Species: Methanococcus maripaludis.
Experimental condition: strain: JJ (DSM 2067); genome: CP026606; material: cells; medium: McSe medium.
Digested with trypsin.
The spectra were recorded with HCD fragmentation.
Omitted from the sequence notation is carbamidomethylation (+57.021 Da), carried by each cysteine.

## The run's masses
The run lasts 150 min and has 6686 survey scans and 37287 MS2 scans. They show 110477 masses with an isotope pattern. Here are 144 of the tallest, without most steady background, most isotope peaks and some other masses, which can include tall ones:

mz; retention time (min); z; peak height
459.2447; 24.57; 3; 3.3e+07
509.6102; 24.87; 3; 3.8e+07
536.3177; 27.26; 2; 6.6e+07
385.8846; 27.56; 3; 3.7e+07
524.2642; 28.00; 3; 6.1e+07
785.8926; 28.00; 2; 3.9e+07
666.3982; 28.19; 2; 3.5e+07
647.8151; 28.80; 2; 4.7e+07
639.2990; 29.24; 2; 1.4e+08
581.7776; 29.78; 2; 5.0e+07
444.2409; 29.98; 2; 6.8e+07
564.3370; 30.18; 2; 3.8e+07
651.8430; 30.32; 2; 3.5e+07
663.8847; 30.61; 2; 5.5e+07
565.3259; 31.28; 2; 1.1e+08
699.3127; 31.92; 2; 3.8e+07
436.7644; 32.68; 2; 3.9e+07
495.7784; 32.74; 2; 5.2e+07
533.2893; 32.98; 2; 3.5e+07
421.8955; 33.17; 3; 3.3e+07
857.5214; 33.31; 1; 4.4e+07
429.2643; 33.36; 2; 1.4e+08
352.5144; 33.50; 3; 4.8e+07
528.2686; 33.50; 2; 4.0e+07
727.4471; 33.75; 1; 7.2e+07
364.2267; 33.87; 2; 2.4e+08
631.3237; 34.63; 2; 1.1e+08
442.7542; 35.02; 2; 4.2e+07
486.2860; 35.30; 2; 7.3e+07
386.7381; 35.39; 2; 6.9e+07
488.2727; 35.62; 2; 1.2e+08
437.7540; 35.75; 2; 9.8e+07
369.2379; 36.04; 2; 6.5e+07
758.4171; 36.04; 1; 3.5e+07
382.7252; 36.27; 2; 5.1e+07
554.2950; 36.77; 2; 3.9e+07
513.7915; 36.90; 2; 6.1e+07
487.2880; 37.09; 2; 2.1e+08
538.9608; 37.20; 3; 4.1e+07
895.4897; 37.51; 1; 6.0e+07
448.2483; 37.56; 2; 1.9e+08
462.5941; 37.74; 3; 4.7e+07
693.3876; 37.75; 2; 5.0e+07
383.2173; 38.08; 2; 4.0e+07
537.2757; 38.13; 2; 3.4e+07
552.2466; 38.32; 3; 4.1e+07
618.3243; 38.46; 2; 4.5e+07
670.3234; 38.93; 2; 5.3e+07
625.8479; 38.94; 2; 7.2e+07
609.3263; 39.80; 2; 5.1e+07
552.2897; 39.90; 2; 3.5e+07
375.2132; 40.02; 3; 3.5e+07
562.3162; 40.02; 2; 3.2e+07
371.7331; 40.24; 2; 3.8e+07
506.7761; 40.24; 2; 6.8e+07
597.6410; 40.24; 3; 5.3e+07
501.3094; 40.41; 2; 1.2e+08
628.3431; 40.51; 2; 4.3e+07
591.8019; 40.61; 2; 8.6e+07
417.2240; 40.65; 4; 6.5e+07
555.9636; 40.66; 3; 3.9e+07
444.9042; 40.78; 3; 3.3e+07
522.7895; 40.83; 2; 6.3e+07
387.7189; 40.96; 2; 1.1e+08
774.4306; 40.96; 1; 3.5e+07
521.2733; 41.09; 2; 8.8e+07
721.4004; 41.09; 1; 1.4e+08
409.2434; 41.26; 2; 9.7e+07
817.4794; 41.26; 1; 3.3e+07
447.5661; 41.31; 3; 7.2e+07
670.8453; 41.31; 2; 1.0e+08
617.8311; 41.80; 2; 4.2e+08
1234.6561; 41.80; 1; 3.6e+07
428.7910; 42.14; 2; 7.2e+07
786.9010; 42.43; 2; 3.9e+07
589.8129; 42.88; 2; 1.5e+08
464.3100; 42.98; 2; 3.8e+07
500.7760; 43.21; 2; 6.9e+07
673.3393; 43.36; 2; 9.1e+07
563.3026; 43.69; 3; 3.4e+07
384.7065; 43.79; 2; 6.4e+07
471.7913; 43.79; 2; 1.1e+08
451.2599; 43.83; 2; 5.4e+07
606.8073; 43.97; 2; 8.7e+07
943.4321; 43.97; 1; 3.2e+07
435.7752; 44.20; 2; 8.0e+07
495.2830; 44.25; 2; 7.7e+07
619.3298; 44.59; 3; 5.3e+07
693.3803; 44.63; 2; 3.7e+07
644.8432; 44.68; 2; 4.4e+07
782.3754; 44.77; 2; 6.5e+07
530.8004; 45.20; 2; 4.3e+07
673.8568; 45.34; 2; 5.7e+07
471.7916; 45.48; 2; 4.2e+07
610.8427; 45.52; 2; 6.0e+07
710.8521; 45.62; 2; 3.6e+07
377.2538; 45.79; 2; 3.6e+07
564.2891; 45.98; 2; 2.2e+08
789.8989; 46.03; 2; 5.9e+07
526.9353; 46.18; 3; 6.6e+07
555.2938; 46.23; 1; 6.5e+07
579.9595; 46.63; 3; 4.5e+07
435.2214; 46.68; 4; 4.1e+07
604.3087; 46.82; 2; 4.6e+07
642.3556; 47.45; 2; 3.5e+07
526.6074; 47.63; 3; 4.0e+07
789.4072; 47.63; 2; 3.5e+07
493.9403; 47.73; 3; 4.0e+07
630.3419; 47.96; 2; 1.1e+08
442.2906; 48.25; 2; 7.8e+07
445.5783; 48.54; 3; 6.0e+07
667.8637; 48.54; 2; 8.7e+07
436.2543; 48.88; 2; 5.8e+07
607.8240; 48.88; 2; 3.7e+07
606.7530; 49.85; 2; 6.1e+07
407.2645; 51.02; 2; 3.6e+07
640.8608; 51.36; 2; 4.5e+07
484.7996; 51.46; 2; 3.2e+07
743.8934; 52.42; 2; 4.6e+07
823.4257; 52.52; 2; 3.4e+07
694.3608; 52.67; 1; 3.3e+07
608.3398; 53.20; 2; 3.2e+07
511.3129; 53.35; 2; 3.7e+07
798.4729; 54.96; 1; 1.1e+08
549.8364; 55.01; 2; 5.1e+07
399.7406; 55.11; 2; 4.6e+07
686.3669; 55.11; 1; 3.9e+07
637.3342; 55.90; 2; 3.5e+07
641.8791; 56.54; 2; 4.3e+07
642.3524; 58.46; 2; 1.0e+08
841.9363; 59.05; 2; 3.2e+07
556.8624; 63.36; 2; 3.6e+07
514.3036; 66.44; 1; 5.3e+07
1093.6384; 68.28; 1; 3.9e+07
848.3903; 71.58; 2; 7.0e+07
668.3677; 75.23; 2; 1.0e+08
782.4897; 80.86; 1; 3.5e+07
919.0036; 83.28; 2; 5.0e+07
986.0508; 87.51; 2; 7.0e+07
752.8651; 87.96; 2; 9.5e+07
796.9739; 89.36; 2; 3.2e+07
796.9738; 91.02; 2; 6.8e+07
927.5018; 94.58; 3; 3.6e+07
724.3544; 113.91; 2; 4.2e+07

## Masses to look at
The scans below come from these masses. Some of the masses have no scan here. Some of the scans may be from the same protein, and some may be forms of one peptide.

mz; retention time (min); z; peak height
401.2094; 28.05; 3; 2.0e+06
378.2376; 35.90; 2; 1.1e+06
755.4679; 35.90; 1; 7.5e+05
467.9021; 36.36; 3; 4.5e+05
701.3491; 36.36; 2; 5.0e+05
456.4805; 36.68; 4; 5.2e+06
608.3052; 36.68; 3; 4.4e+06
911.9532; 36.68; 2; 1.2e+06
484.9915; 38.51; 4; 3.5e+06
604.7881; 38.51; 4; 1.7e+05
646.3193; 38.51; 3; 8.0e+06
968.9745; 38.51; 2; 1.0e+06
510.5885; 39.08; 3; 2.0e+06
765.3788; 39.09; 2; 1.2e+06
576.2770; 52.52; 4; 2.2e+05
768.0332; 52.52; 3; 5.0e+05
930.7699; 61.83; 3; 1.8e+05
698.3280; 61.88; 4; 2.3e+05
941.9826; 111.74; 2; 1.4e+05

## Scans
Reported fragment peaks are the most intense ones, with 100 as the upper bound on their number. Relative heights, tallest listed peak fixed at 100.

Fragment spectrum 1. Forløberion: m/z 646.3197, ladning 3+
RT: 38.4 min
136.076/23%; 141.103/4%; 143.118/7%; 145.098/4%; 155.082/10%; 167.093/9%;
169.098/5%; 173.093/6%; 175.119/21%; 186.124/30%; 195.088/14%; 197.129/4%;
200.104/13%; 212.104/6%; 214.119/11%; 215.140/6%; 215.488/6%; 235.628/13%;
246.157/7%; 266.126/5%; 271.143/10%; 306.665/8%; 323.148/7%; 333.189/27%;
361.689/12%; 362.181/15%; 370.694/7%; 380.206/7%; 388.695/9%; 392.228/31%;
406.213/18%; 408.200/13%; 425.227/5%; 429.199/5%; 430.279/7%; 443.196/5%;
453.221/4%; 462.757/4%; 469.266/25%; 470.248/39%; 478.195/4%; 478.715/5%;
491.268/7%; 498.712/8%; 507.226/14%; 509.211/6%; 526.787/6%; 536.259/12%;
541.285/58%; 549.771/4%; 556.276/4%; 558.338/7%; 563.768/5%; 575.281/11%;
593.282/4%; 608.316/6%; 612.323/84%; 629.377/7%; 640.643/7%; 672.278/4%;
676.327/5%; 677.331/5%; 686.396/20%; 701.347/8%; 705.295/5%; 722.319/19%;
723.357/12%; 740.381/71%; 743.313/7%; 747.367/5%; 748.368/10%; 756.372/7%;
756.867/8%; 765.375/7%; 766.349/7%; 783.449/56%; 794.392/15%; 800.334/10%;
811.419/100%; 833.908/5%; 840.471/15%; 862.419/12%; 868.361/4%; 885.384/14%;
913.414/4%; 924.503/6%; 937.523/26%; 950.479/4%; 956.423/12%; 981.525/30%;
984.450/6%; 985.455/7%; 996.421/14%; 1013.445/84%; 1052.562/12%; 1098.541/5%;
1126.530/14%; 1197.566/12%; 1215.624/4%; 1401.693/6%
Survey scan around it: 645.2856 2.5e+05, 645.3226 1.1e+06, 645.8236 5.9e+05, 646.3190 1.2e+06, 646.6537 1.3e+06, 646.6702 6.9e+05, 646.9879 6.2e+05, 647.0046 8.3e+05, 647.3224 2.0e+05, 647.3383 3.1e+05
Peptide: NVGHQGEYAGIAQAAHSAR
Assignment confidence: secure
Source protein: Methyl-coenzyme M reductase subunit alpha (mcrA, A0A7J9PKB0)
Fragment assignments: y1 +R = 175.119, y2 +A = 246.157, y3 +S = 333.189, y4 +H = 470.248, y4(2+) = 235.628, y5 +A = 541.285, y6 +A = 612.323, y6(2+) = 306.665, y7 +Q = 740.381, y7(2+) = 370.694, y8 +A = 811.419, y8(2+) = 406.213, y9 +I = 924.503, y9(2+) = 462.757, y10 +G = 981.525, y10(2+) = 491.268, y11 +A = 1052.562, y11(2+) = 526.787, y12 +Y = 1215.624, y12(2+) = 608.316, y14 +GE = 1401.693, y14(2+) = 701.347, y15(2+) +Q = 765.375, y16(2+) +H = 833.908, y16(3+) = 556.276, y17(2+) +G = 862.419, y17(3+) = 575.281, b2 +NV = 214.119, b3 +G = 271.143, b4 +H = 408.200, b5 +Q = 536.259, b6 +G = 593.282, b7 +E = 722.319, b8 +Y = 885.384, b8(2+) = 443.196, b9 +A = 956.423, b9(2+) = 478.715, b10 +G = 1013.445, b10(2+) = 507.226, b11 +I = 1126.530, b11(2+) = 563.768, b12 +A = 1197.566, y4-NH3 = 453.221, y7-NH3 = 723.357, y7-H2O(2+) = 361.689, y7-NH3(2+) = 362.181, y8-NH3 = 794.392, y15-H2O(2+) = 756.372, y15-NH3(2+) = 756.867, b7-NH3 = 705.295, b8-NH3 = 868.361, b10-NH3 = 996.421, b10-NH3(2+) = 498.712, a2 = 186.124, a4 = 380.206, a10 = 985.455, a11 = 1098.541, parent-NH3(3+) = 640.643, int GH-CO = 167.093, int GH = 195.088, int AQ = 200.104, int HQ = 266.126, int GHQ = 323.148, int QGEY = 478.195, imm Y = 136.076

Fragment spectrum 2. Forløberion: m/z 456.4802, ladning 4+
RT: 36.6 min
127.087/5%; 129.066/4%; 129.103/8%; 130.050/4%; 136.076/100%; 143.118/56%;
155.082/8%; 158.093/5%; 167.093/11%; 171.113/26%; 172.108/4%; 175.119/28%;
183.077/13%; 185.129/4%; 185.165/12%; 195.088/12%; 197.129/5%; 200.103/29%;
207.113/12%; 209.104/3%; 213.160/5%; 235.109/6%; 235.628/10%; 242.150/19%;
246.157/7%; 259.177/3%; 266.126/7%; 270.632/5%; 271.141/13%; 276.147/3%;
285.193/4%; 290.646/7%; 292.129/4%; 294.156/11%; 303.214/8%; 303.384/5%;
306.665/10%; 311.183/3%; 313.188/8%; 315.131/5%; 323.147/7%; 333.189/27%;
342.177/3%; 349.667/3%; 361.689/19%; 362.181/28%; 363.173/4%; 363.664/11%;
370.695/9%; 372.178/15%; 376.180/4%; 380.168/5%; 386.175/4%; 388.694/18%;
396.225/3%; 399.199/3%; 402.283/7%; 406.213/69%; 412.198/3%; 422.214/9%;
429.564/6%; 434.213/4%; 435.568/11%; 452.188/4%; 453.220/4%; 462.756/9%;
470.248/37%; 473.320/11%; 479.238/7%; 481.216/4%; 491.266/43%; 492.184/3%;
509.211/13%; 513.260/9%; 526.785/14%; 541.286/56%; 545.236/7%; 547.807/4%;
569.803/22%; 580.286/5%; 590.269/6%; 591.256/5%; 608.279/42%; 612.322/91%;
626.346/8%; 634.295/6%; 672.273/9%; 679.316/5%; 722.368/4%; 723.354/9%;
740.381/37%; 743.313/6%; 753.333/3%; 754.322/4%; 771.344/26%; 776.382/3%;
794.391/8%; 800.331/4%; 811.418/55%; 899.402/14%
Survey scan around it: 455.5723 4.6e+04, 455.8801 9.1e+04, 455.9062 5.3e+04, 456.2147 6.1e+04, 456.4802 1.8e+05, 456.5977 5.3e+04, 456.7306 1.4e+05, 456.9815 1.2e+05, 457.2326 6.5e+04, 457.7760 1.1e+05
Relative to scan 1, the neutral mass is about 114.05 Da lighter. Shared peaks include that scan's y6(2+), y7, y7(2+), y8, y8(2+), y9(2+), y10(2+) and y11(2+). Moved by the same mass: scan 1's b4 to 294.156 (b3 here), b5 to 422.214 (b4 here), b6 to 479.238 (b5 here), b7 to 608.279 (b6 here), b8 to 771.344 (b7 here).
Peptide: VGHQGEYAGIAQAAHSAR
Assignment confidence: secure
Source protein: Methyl-coenzyme M reductase subunit alpha (mcrA, A0A7J9PKB0)
Fragment assignments: y1 +R = 175.119, y2 +A = 246.157, y3 +S = 333.189, y4 +H = 470.248, y4(2+) = 235.628, y5 +A = 541.286, y6 +A = 612.322, y6(2+) = 306.665, y7 +Q = 740.381, y7(2+) = 370.695, y8 +A = 811.418, y8(2+) = 406.213, y9(2+) +I = 462.756, y10(2+) +G = 491.266, y11(2+) +A = 526.785, b3 +VGH = 294.156, b4 +Q = 422.214, b5 +G = 479.238, b6 +E = 608.279, b7 +Y = 771.344, b7(2+) = 386.175, b9 +AG = 899.402, y1-NH3 = 158.093, y4-NH3 = 453.220, y7-H2O = 722.368, y7-NH3 = 723.354, y7-H2O(2+) = 361.689, y7-NH3(2+) = 362.181, y8-NH3 = 794.391, b3-H2O = 276.147, b6-H2O = 590.269, b6-NH3 = 591.256, b7-H2O = 753.333, b7-NH3 = 754.322, a2 = 129.103, a6 = 580.286, int AG = 129.066, int GI-CO = 143.118, int GH-CO = 167.093, int GI = 171.113, int AQ-CO = 172.108, int IA = 185.129, int GH = 195.088, int AQ = 200.103, int YA-CO = 207.113, int AH = 209.104, int YA = 235.109, int AGI = 242.150, int HQ = 266.126, int AQA = 271.141, int YAG = 292.129, int IAQ = 313.188, int QGE = 315.131, int GHQ = 323.147, int AQAA = 342.177, int GHQG = 380.168, int HQGE = 452.188, imm Y = 136.076

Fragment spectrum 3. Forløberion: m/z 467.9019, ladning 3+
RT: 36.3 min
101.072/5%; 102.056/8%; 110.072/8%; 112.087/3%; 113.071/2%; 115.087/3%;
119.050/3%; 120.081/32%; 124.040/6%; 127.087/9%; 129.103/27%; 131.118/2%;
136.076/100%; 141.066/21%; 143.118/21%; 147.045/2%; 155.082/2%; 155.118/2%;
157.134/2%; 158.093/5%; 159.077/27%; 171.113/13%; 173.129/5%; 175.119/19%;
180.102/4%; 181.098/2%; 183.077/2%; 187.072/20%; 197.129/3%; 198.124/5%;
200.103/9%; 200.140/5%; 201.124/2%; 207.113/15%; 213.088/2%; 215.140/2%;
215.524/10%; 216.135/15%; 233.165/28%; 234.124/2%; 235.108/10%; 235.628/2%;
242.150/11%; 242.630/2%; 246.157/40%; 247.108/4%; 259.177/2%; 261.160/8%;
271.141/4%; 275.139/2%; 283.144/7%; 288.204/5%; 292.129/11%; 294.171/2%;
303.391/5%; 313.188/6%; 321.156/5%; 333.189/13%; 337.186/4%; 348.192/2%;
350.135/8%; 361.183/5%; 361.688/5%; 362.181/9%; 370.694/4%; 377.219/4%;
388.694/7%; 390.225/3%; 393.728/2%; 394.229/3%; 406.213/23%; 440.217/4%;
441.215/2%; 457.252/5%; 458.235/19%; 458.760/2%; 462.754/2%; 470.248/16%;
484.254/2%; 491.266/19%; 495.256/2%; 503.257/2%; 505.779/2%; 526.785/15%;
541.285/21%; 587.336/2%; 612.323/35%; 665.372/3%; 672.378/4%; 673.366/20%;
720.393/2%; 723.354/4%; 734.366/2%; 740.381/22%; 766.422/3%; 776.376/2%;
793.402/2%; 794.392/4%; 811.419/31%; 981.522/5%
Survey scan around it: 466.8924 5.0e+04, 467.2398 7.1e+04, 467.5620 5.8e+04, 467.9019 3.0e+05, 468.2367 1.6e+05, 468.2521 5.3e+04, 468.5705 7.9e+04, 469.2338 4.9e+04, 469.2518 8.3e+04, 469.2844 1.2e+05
Relative to scan 2, this peptide measures about 421.21 Da lighter. The peaks in common include that scan's y6, y7, y7(2+), y8, y8(2+), y9(2+), y10(2+) and y11(2+). Moved by the same mass: that scan's b6 to 187.072 (b2 here), b7 to 350.135 (b3 here).
Peptide: GEYAGIAQAAHSAR
Assignment confidence: secure
Source protein: Methyl-coenzyme M reductase subunit alpha (mcrA, A0A7J9PKB0)
Fragment assignments: y1 +R = 175.119, y2 +A = 246.157, y3 +S = 333.189, y4 +H = 470.248, y4(2+) = 235.628, y5 +A = 541.285, y6 +A = 612.323, y7 +Q = 740.381, y7(2+) = 370.694, y8 +A = 811.419, y8(2+) = 406.213, y9(2+) +I = 462.754, y10 +G = 981.522, y10(2+) = 491.266, y11(2+) +A = 526.785, b2 +GE = 187.072, b3 +Y = 350.135, y1-NH3 = 158.093, y7-NH3 = 723.354, y7-H2O(2+) = 361.688, y7-NH3(2+) = 362.181, y8-H2O = 793.402, y8-NH3 = 794.392, a2 = 159.077, int GI-CO = 143.118, int GI = 171.113, int AQ = 200.103, int YA-CO = 207.113, int YA = 235.108, int AGI = 242.150, int AQA = 271.141, int YAG = 292.129, int IAQ = 313.188, imm Q = 101.072, imm E = 102.056, imm H = 110.072, imm R-NH3 = 112.087, imm Y = 136.076

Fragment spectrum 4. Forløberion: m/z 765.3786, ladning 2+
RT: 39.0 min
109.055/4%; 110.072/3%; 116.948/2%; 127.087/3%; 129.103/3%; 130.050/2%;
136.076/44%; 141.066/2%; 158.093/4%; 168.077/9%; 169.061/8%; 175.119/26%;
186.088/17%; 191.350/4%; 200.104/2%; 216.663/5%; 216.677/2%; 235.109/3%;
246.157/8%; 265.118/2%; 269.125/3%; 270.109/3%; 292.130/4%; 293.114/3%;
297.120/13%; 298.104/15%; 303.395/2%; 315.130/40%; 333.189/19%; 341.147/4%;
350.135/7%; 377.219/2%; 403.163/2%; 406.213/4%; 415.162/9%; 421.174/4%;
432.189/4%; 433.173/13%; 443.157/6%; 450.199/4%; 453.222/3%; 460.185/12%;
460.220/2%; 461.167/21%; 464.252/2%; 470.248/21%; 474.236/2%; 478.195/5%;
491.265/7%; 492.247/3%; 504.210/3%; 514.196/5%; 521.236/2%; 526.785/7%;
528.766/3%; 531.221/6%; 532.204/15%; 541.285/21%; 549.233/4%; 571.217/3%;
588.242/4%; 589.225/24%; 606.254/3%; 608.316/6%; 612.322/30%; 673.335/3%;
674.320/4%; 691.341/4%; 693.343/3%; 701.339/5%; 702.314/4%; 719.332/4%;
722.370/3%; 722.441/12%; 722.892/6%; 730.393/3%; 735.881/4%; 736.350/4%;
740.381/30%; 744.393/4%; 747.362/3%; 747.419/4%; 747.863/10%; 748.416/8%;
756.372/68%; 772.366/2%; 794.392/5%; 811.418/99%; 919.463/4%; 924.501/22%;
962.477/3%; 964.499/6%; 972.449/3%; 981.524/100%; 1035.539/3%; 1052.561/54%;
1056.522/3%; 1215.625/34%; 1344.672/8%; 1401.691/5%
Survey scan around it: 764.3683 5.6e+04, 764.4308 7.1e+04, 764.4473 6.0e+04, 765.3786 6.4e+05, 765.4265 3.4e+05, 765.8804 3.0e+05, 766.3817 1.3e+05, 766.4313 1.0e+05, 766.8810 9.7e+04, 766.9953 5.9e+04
Against scan 3, the neutral mass is about 128.06 Da heavier. Shared peaks include scan 3's y5, y6, y7, y8, y8(2+), y10, y10(2+) and y11(2+). Moved by the same mass: scan 3's b2 to 315.130 (b3 here), b3 to 478.195 (b4 here).
Peptide: QGEYAGIAQAAHSAR
Assignment confidence: secure
Source protein: Methyl-coenzyme M reductase subunit alpha (mcrA, A0A7J9PKB0)
Fragment assignments: y1 +R = 175.119, y2 +A = 246.157, y3 +S = 333.189, y4 +H = 470.248, y5 +A = 541.285, y6 +A = 612.322, y7 +Q = 740.381, y8 +A = 811.418, y8(2+) = 406.213, y9 +I = 924.501, y10 +G = 981.524, y10(2+) = 491.265, y11 +A = 1052.561, y11(2+) = 526.785, y12 +Y = 1215.625, y12(2+) = 608.316, y13 +E = 1344.672, y14 +G = 1401.691, b2 +QG = 186.088, b3 +E = 315.130, b4 +Y = 478.195, b5 +A = 549.233, b6 +G = 606.254, b7 +I = 719.332, y4-NH3 = 453.222, y7-H2O = 722.370, y8-NH3 = 794.392, y10-NH3 = 964.499, y11-NH3 = 1035.539, b2-H2O = 168.077, b2-NH3 = 169.061, b3-H2O = 297.120, b3-NH3 = 298.104, b4-H2O = 460.185, b4-NH3 = 461.167, b5-H2O = 531.221, b5-NH3 = 532.204, b6-H2O = 588.242, b6-NH3 = 589.225, b7-NH3 = 702.314, b8-H2O = 772.366, b10-NH3 = 972.449, a2 = 158.093, a4 = 450.199, a5 = 521.236, a7 = 691.341, parent-H2O(2+) = 756.372, int AQ = 200.104, int YA = 235.109, int EY-CO = 265.118, int YAG = 292.130, int EY = 293.114, int GEY = 350.135, int GEYA = 421.174, imm H = 110.072, imm Y = 136.076

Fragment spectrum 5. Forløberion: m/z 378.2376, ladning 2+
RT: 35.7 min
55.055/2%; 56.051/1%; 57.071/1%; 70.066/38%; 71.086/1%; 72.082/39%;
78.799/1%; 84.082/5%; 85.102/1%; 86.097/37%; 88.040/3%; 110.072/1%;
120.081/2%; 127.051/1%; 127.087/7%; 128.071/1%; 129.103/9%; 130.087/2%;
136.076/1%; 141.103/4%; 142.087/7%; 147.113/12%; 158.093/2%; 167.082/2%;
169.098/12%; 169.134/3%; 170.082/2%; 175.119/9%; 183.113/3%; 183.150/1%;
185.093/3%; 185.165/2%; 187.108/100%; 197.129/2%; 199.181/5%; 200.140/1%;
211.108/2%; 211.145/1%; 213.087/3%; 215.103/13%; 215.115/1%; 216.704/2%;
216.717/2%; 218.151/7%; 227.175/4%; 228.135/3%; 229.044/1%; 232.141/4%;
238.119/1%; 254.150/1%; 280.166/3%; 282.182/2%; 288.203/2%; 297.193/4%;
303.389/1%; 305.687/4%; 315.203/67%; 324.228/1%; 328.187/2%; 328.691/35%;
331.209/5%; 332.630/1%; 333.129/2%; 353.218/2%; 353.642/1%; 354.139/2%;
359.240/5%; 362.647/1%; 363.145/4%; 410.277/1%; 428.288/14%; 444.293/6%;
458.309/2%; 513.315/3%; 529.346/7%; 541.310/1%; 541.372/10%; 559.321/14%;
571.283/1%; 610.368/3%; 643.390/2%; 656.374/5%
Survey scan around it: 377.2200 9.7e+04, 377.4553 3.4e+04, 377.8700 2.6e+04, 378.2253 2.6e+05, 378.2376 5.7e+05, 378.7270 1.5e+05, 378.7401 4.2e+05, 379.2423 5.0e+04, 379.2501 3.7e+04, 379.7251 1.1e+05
Peptide: DVILPAK
Assignment confidence: secure
Source protein: Methyl-coenzyme M reductase subunit alpha (mcrA, A0A7J9PKB0)
Fragment assignments: y1 +K = 147.113, y2 +A = 218.151, y3 +P = 315.203, y4 +L = 428.288, y5 +I = 541.372, b2 +DV = 215.103, b3 +I = 328.187, y1-H2O = 129.103, y1-NH3 = 130.087, y2-H2O = 200.140, y3-H2O = 297.193, y4-H2O = 410.277, a1 = 88.040, a2 = 187.108, int PA-CO = 141.103, int PA = 169.098, int LP-CO = 183.150, int IL-CO = 199.181, int LP = 211.145, int IL = 227.175, int LPA = 282.182, int ILP = 324.228, imm P = 70.066, imm V = 72.082, imm K-NH3 = 84.082, imm L/I = 86.097

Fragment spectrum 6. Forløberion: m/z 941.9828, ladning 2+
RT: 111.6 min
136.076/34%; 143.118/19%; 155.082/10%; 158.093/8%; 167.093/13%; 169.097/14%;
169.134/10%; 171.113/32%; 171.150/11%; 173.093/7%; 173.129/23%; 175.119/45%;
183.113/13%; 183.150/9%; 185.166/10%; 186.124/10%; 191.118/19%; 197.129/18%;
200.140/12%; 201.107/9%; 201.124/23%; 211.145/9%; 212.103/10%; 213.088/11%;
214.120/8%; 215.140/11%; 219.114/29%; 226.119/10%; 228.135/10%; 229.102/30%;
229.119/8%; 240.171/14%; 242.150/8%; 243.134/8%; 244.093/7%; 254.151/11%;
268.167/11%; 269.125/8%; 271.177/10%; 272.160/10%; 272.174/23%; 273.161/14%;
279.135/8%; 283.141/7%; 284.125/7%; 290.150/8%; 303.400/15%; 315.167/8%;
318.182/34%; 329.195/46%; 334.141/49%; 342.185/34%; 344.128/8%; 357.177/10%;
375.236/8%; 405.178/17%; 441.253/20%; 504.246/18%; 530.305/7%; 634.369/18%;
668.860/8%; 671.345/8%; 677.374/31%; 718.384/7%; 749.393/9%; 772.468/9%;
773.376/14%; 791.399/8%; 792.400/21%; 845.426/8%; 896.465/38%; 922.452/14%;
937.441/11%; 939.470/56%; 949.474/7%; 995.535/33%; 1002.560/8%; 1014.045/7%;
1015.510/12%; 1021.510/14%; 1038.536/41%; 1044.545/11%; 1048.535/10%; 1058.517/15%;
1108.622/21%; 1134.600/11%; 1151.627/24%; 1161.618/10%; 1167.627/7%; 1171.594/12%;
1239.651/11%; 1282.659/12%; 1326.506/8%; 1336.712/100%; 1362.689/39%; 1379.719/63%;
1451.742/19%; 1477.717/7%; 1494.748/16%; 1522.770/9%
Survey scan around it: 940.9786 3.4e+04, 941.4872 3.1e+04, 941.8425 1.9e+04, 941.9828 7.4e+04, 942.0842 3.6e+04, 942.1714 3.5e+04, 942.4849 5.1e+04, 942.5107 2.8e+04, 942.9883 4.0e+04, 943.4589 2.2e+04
Peptide: VAFADPMLVFDFSK(carb)PR
Assignment confidence: probable
Source protein: Methyl-coenzyme M reductase subunit alpha (mcrA, A0A7J9PKB0)
Fragment assignments: y1 +R = 175.119, y2 +P = 272.174, y4 +SK(carb) = 530.305, y5 +F = 677.374, y6 +D = 792.400, y7 +F = 939.470, y8 +V = 1038.536, y9 +L = 1151.627, y10 +M = 1282.659, y11 +P = 1379.719, y12 +D = 1494.748, b2 +VA = 171.113, b3 +F = 318.182, b5 +AD = 504.246, b8 +PML = 845.426, y1-NH3 = 158.093, y7-NH3 = 922.452, y8-NH3 = 1021.510, y9-NH3 = 1134.600, y11-NH3 = 1362.689, y12-NH3 = 1477.717, a2 = 143.118, int ADP = 284.125, int AFA = 290.150, int FAD = 334.141, int PML = 342.185, int DPM = 344.128, int AFAD = 405.178, int PMLV = 441.253

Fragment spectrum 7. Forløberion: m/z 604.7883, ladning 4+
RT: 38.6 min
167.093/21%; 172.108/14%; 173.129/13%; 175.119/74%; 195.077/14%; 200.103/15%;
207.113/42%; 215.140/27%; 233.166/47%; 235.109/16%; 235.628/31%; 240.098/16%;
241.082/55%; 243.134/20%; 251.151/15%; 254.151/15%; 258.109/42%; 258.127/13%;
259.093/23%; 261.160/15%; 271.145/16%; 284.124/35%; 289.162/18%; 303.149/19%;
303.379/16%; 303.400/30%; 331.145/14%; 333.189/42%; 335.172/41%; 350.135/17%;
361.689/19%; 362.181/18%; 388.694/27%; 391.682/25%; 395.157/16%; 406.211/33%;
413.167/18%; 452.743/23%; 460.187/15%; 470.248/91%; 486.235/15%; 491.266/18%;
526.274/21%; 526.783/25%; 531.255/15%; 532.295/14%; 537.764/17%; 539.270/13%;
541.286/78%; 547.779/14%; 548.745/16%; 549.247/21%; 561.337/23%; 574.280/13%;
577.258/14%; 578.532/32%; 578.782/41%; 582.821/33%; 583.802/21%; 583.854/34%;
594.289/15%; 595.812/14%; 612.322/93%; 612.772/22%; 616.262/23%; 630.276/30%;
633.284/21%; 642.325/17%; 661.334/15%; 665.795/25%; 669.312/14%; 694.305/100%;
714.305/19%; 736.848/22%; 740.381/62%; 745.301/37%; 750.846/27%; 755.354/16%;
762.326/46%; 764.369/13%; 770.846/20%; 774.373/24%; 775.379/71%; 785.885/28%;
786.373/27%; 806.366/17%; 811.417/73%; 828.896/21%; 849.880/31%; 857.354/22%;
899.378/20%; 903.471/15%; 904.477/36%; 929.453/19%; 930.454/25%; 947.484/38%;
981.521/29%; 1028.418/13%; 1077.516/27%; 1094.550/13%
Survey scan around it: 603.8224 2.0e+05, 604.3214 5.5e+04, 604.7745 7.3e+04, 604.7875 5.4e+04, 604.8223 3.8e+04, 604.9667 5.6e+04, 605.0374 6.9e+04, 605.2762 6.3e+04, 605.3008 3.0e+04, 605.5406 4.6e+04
Compared with scan 1, the neutral mass is about 479.19 Da heavier. The two peak together, so the shorter may have broken off the longer in the ion source. The peaks in common include that scan's y5, y6, y7, y8, y8(2+), y10, y10(2+) and y11(2+).
Peptide: NYAMNVGHQGEYAGIAQAAHSAR
Assignment confidence: probable
Source protein: Methyl-coenzyme M reductase subunit alpha (mcrA, A0A7J9PKB0)
Fragment assignments: y1 +R = 175.119, y3 +SA = 333.189, y4 +H = 470.248, y4(2+) = 235.628, y5 +A = 541.286, y5(2+) = 271.145, y6 +A = 612.322, y7 +Q = 740.381, y8 +A = 811.417, y8(2+) = 406.211, y10 +GI = 981.521, y10(2+) = 491.266, y11(2+) +A = 526.783, y7-H2O(2+) = 361.689, y7-NH3(2+) = 362.181, int GEY = 350.135

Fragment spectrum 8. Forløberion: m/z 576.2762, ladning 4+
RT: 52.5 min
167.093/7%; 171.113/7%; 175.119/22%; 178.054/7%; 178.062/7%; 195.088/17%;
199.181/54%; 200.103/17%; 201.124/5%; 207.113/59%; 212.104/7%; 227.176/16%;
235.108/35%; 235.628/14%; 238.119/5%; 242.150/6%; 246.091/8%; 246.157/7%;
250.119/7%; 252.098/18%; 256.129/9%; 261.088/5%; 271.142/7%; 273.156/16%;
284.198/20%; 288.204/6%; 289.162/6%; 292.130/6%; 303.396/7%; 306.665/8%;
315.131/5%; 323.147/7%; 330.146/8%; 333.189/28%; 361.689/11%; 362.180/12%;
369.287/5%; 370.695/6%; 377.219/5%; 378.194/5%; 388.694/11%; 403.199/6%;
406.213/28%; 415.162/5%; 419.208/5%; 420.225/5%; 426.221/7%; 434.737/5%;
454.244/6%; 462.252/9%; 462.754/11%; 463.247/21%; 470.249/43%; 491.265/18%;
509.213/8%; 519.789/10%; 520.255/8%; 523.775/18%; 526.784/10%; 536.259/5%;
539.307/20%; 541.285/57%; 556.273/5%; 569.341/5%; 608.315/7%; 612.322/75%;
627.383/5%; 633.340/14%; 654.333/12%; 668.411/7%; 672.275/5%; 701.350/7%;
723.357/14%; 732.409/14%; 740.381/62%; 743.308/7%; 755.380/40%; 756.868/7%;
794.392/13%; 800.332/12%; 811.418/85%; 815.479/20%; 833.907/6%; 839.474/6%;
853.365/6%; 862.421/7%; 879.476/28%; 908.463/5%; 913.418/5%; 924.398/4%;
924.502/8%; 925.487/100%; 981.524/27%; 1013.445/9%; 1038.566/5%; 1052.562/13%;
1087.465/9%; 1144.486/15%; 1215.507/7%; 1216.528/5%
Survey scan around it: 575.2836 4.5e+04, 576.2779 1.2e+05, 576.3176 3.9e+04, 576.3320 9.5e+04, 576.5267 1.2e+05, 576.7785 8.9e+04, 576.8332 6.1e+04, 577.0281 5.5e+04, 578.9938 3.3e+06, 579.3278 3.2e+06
Compared with scan 7, this peptide measures about 114.05 Da lighter. Shared peaks include scan 7's y5, y6, y7, y8, y8(2+), y10, y10(2+) and y11(2+).
Peptide: YAMNVGHQGEYAGIAQAAHSAR
Assignment confidence: secure
Source protein: Methyl-coenzyme M reductase subunit alpha (mcrA, A0A7J9PKB0)
Fragment assignments: y1 +R = 175.119, y2 +A = 246.157, y3 +S = 333.189, y4 +H = 470.249, y4(2+) = 235.628, y5 +A = 541.285, y6 +A = 612.322, y6(2+) = 306.665, y7 +Q = 740.381, y7(2+) = 370.695, y8 +A = 811.418, y8(2+) = 406.213, y9 +I = 924.502, y9(2+) = 462.754, y10 +G = 981.524, y10(2+) = 491.265, y11 +A = 1052.562, y11(2+) = 526.784, y12(2+) +Y = 608.315, y14(2+) +GE = 701.350, y16(2+) +HQ = 833.907, y16(3+) = 556.273, y17(2+) +G = 862.421, b2 +YA = 235.108, b10 = 1087.465, y7-NH3 = 723.357, y7-H2O(2+) = 361.689, y7-NH3(2+) = 362.180, y8-NH3 = 794.392, y9-NH3(2+) = 454.244, y15-NH3(2+) = 756.868, a2 = 207.113, int GH-CO = 167.093, int GI = 171.113, int GH = 195.088, int AQ = 200.103, int AGI = 242.150, int MN = 246.091, int NVG = 271.142, int YAG = 292.130, int QGE = 315.131, int GHQ = 323.147

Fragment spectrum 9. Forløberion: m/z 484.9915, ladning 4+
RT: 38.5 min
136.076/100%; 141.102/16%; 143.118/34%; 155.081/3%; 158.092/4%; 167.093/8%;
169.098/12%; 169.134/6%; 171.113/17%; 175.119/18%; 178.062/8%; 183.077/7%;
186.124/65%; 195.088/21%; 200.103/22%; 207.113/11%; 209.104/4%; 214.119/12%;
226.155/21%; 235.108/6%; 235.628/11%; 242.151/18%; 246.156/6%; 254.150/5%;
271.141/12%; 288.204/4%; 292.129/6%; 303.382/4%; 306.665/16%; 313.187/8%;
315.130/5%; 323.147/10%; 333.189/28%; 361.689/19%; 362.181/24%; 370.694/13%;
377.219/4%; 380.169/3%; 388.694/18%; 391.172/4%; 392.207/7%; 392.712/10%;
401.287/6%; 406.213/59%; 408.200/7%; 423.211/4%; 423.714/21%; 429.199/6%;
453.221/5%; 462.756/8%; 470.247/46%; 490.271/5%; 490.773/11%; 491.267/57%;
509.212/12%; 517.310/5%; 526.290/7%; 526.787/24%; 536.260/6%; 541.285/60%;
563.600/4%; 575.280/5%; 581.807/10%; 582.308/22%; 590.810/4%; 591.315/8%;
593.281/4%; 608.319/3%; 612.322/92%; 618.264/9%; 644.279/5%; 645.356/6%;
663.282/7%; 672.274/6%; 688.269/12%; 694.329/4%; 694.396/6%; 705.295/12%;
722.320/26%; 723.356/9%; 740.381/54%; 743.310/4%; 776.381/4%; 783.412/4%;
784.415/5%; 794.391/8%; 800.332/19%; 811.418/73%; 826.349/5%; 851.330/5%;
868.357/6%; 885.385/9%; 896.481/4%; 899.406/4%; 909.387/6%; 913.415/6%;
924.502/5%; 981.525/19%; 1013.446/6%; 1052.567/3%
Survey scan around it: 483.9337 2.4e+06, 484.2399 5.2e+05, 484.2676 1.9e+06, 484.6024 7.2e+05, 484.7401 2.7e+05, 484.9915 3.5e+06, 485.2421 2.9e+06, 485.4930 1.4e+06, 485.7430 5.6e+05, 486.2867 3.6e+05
Same neutral mass as scan 1, at another charge and at about the same time. The peaks in common include that scan's y9, y9(2+), y10, y10(2+), y11, y11(2+), y12(2+) and y17(3+).
Peptide: NVGHQGEYAGIAQAAHSAR
Assignment confidence: secure
Source protein: Methyl-coenzyme M reductase subunit alpha (mcrA, A0A7J9PKB0)
Fragment assignments: y1 +R = 175.119, y2 +A = 246.156, y3 +S = 333.189, y4 +H = 470.247, y4(2+) = 235.628, y5 +A = 541.285, y6 +A = 612.322, y6(2+) = 306.665, y7 +Q = 740.381, y7(2+) = 370.694, y8 +A = 811.418, y8(2+) = 406.213, y9 +I = 924.502, y9(2+) = 462.756, y10 +G = 981.525, y10(2+) = 491.267, y11 +A = 1052.567, y11(2+) = 526.787, y12(2+) +Y = 608.319, y17(3+) = 575.280, b2 +NV = 214.119, b3 +G = 271.141, b4 +H = 408.200, b5 +Q = 536.260, b6 +G = 593.281, b7 +E = 722.320, b8 +Y = 885.385, b10 +AG = 1013.446, y1-NH3 = 158.092, y4-NH3 = 453.221, y7-NH3 = 723.356, y7-H2O(2+) = 361.689, y7-NH3(2+) = 362.181, y8-NH3 = 794.391, b4-NH3 = 391.172, b7-NH3 = 705.295, b8-NH3 = 868.357, a2 = 186.124, a7 = 694.329, int GI-CO = 143.118, int GH-CO = 167.093, int GI = 171.113, int GH = 195.088, int AQ = 200.103, int YA-CO = 207.113, int AH = 209.104, int YA = 235.108, int AGI = 242.151, int YAG = 292.129, int IAQ = 313.187, int QGE = 315.130, int GHQ = 323.147, int GHQG = 380.169, imm Y = 136.076

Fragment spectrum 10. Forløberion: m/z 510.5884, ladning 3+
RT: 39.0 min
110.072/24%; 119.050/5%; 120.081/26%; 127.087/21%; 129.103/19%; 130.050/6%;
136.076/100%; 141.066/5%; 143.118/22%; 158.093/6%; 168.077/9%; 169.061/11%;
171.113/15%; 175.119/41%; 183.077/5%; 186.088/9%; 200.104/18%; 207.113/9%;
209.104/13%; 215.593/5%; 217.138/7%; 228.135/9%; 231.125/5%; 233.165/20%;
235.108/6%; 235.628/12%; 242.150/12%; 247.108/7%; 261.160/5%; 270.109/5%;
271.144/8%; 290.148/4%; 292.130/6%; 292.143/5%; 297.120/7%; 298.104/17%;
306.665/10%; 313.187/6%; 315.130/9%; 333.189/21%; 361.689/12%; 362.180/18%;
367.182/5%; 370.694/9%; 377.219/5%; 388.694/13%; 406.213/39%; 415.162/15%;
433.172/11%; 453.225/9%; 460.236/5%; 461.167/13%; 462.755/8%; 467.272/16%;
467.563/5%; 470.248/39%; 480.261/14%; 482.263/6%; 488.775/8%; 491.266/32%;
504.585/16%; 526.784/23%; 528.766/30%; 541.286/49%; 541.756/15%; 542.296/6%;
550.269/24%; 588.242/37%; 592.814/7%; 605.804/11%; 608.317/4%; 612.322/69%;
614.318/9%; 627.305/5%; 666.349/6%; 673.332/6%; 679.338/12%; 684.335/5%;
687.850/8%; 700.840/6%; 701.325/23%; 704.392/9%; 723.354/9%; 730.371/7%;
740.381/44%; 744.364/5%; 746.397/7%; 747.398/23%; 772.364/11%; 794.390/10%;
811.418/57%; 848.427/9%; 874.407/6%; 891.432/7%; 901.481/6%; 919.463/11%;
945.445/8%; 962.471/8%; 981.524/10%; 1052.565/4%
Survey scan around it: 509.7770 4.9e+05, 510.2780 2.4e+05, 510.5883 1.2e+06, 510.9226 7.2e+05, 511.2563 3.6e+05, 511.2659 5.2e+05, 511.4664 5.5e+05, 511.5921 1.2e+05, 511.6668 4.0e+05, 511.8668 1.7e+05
The same neutral mass as scan 4, at another charge and at about the same time. Recurring here: that scan's y7, y8, y8(2+), y10, y10(2+), y11, y11(2+) and y12(2+).
Peptide: QGEYAGIAQAAHSAR
Assignment confidence: secure
Source protein: Methyl-coenzyme M reductase subunit alpha (mcrA, A0A7J9PKB0)
Fragment assignments: y1 +R = 175.119, y3 +SA = 333.189, y4 +H = 470.248, y4(2+) = 235.628, y5 +A = 541.286, y5(2+) = 271.144, y6 +A = 612.322, y6(2+) = 306.665, y7 +Q = 740.381, y7(2+) = 370.694, y8 +A = 811.418, y8(2+) = 406.213, y9(2+) +I = 462.755, y10 +G = 981.524, y10(2+) = 491.266, y11 +A = 1052.565, y11(2+) = 526.784, y12(2+) +Y = 608.317, b2 +QG = 186.088, b3 +E = 315.130, y4-NH3 = 453.225, y7-NH3 = 723.354, y7-H2O(2+) = 361.689, y7-NH3(2+) = 362.180, y8-NH3 = 794.390, y10-H2O(2+) = 482.263, b2-H2O = 168.077, b2-NH3 = 169.061, b3-H2O = 297.120, b3-NH3 = 298.104, b4-NH3 = 461.167, b6-H2O = 588.242, b7-H2O = 701.325, b8-H2O = 772.364, a2 = 158.093, parent-H2O(3+) = 504.585, int GI-CO = 143.118, int GI = 171.113, int AQ = 200.104, int YA-CO = 207.113, int AH = 209.104, int YA = 235.108, int AGI = 242.150, int YAG = 292.130, int IAQ = 313.187, imm H = 110.072, imm Y = 136.076

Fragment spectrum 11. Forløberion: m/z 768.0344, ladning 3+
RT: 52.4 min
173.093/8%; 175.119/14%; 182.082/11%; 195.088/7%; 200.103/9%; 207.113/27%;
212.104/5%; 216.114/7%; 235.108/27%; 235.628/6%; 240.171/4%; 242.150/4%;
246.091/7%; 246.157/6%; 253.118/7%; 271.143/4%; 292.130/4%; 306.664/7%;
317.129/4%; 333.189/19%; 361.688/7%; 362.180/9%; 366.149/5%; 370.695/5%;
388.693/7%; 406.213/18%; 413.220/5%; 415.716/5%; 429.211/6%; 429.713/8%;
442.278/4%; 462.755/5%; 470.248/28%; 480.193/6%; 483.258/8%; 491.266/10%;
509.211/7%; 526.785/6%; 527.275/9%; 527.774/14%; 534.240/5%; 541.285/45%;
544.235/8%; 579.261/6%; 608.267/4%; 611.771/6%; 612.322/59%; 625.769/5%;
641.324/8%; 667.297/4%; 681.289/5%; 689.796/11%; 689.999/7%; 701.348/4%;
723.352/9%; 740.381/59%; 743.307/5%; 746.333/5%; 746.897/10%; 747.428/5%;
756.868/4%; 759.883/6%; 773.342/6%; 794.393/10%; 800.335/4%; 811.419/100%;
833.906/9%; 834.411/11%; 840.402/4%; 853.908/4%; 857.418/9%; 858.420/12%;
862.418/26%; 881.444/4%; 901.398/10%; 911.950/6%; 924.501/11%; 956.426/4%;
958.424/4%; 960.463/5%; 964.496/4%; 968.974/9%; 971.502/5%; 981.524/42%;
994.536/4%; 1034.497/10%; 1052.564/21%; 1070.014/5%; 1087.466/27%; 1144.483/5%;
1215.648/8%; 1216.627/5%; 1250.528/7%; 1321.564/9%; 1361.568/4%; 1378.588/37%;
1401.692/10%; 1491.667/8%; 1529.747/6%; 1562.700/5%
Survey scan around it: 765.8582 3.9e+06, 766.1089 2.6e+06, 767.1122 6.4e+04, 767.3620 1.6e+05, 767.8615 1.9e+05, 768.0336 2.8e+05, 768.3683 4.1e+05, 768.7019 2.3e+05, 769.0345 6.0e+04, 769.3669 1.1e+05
The same neutral mass as scan 8, in a different charge state and at about the same time. Shared peaks include scan 8's y9(2+), y10, y10(2+), y11, y11(2+), y14(2+), y16(2+) and y17(2+).
Peptide: YAMNVGHQGEYAGIAQAAHSAR
Assignment confidence: secure
Source protein: Methyl-coenzyme M reductase subunit alpha (mcrA, A0A7J9PKB0)
Fragment assignments: y1 +R = 175.119, y2 +A = 246.157, y3 +S = 333.189, y4 +H = 470.248, y4(2+) = 235.628, y5 +A = 541.285, y5(2+) = 271.143, y6 +A = 612.322, y6(2+) = 306.664, y7 +Q = 740.381, y7(2+) = 370.695, y8 +A = 811.419, y8(2+) = 406.213, y9 +I = 924.501, y9(2+) = 462.755, y10 +G = 981.524, y10(2+) = 491.266, y11 +A = 1052.564, y11(2+) = 526.785, y14 +GEY = 1401.692, y14(2+) = 701.348, y15 +Q = 1529.747, y16(2+) +H = 833.906, y17(2+) +G = 862.418, y18(2+) +V = 911.950, y19(2+) +N = 968.974, y20(2+) +M = 1034.497, y20(3+) = 689.999, y21(2+) +A = 1070.014, b2 +YA = 235.108, b3 +M = 366.149, b4 +N = 480.193, b5 +V = 579.261, b7 +GH = 773.342, b8 +Q = 901.398, b9 +G = 958.424, b10 +E = 1087.466, b10(2+) = 544.235, b11 +Y = 1250.528, b11(2+) = 625.769, b12 +A = 1321.564, b13 +G = 1378.588, b13(2+) = 689.796, b14 +I = 1491.667, b14(2+) = 746.333, b15 +A = 1562.700, y7-NH3 = 723.352, y7-H2O(2+) = 361.688, y7-NH3(2+) = 362.180, y8-NH3 = 794.393, y10-NH3 = 964.496, y15-NH3(2+) = 756.868, y17-NH3(2+) = 853.908, y19-NH3(2+) = 960.463, b13-NH3 = 1361.568, b13-NH3(2+) = 681.289, a2 = 207.113, int GH = 195.088, int AQ = 200.103, int AGI = 242.150, int MN = 246.091, int YAG = 292.130, int AMN = 317.129, y16(2+) M+1 = 834.411

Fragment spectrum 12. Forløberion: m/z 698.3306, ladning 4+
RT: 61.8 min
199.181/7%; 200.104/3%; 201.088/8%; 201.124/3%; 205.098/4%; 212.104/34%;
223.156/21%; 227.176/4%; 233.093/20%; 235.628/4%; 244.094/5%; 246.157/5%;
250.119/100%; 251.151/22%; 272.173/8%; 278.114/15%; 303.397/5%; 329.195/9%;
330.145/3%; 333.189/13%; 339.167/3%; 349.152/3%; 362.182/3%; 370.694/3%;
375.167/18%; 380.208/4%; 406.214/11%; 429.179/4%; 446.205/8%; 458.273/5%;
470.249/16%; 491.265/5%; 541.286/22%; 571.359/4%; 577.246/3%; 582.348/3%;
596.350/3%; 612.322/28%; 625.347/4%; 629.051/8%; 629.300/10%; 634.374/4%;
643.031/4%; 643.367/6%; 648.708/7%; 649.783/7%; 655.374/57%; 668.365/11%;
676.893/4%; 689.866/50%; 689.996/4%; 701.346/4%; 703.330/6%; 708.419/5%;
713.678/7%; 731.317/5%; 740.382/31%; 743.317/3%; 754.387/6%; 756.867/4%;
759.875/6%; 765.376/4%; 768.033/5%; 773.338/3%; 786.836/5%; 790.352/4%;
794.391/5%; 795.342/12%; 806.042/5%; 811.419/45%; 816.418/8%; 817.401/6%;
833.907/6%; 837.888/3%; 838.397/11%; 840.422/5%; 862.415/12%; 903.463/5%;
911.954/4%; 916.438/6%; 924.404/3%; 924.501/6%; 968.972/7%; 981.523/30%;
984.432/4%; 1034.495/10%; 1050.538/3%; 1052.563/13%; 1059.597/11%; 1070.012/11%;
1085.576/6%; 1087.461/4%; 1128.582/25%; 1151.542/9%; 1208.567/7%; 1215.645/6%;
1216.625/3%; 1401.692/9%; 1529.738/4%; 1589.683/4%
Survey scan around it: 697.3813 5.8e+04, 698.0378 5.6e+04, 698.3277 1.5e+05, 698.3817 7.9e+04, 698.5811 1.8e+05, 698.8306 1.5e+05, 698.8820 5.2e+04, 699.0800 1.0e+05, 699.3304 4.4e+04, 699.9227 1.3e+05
Compared with scan 7, the neutral mass is about 374.17 Da heavier. Recurring here: scan 7's y4(2+), y5, y6, y7, y8, y8(2+), y10 and y10(2+).
Peptide: NYPNYAMNVGHQGEYAGIAQAAHSAR
Assignment confidence: secure
Source protein: Methyl-coenzyme M reductase subunit alpha (mcrA, A0A7J9PKB0)
Fragment assignments: y2 +AR = 246.157, y3 +S = 333.189, y4 +H = 470.249, y4(2+) = 235.628, y5 +A = 541.286, y6 +A = 612.322, y7 +Q = 740.382, y7(2+) = 370.694, y8 +A = 811.419, y8(2+) = 406.214, y9 +I = 924.501, y10 +G = 981.523, y10(2+) = 491.265, y11 +A = 1052.563, y14 +GEY = 1401.692, y14(2+) = 701.346, y15 +Q = 1529.738, y15(2+) = 765.376, y16(2+) +H = 833.907, y17(2+) +G = 862.415, y18(2+) +V = 911.954, y19(2+) +N = 968.972, y20(2+) +M = 1034.495, y20(3+) = 689.996, y21(2+) +A = 1070.012, y21(3+) = 713.678, y22(2+) +Y = 1151.542, y22(3+) = 768.033, y23(2+) +N = 1208.567, y23(3+) = 806.042, y24(3+) +P = 838.397, y24(4+) = 629.051, b2 +NY = 278.114, b3 +P = 375.167, y7-NH3(2+) = 362.182, y8-NH3 = 794.391, y15-NH3(2+) = 756.867, a2 = 250.119, int AQ = 200.104, int PN = 212.104, int NYA = 349.152, int PNYA = 446.205, int PNYAM = 577.246, y24(4+) M+1 = 629.300

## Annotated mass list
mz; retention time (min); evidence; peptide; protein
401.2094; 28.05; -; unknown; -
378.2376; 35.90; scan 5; DVILPAK; mcrA
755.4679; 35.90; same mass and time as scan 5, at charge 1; DVILPAK; mcrA
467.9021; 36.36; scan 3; GEYAGIAQAAHSAR; mcrA
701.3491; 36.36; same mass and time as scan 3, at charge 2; GEYAGIAQAAHSAR; mcrA
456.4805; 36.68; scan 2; VGHQGEYAGIAQAAHSAR; mcrA
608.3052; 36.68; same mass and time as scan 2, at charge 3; VGHQGEYAGIAQAAHSAR; mcrA
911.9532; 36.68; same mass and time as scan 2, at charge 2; VGHQGEYAGIAQAAHSAR; mcrA
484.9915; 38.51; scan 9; NVGHQGEYAGIAQAAHSAR; mcrA
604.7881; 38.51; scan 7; NYAMNVGHQGEYAGIAQAAHSAR; mcrA
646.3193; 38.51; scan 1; NVGHQGEYAGIAQAAHSAR; mcrA
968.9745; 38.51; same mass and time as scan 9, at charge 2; NVGHQGEYAGIAQAAHSAR; mcrA
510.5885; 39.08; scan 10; QGEYAGIAQAAHSAR; mcrA
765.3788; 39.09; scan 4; QGEYAGIAQAAHSAR; mcrA
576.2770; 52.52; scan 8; YAMNVGHQGEYAGIAQAAHSAR; mcrA
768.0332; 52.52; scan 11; YAMNVGHQGEYAGIAQAAHSAR; mcrA
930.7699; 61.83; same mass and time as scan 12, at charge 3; NYPNYAMNVGHQGEYAGIAQAAHSAR; mcrA
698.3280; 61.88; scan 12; NYPNYAMNVGHQGEYAGIAQAAHSAR; mcrA
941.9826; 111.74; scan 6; VAFADPMLVFDFSK(carb)PR; mcrA

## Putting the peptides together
- Scans 1, 2, 3, 4, 5, 6, 7, 8, 9, 10, 11 and 12: 9 peptides of Methyl-coenzyme M reductase subunit alpha (mcrA, A0A7J9PKB0). These scans cover residues 477-502, 514-529 and 547-553 of its 553 residues.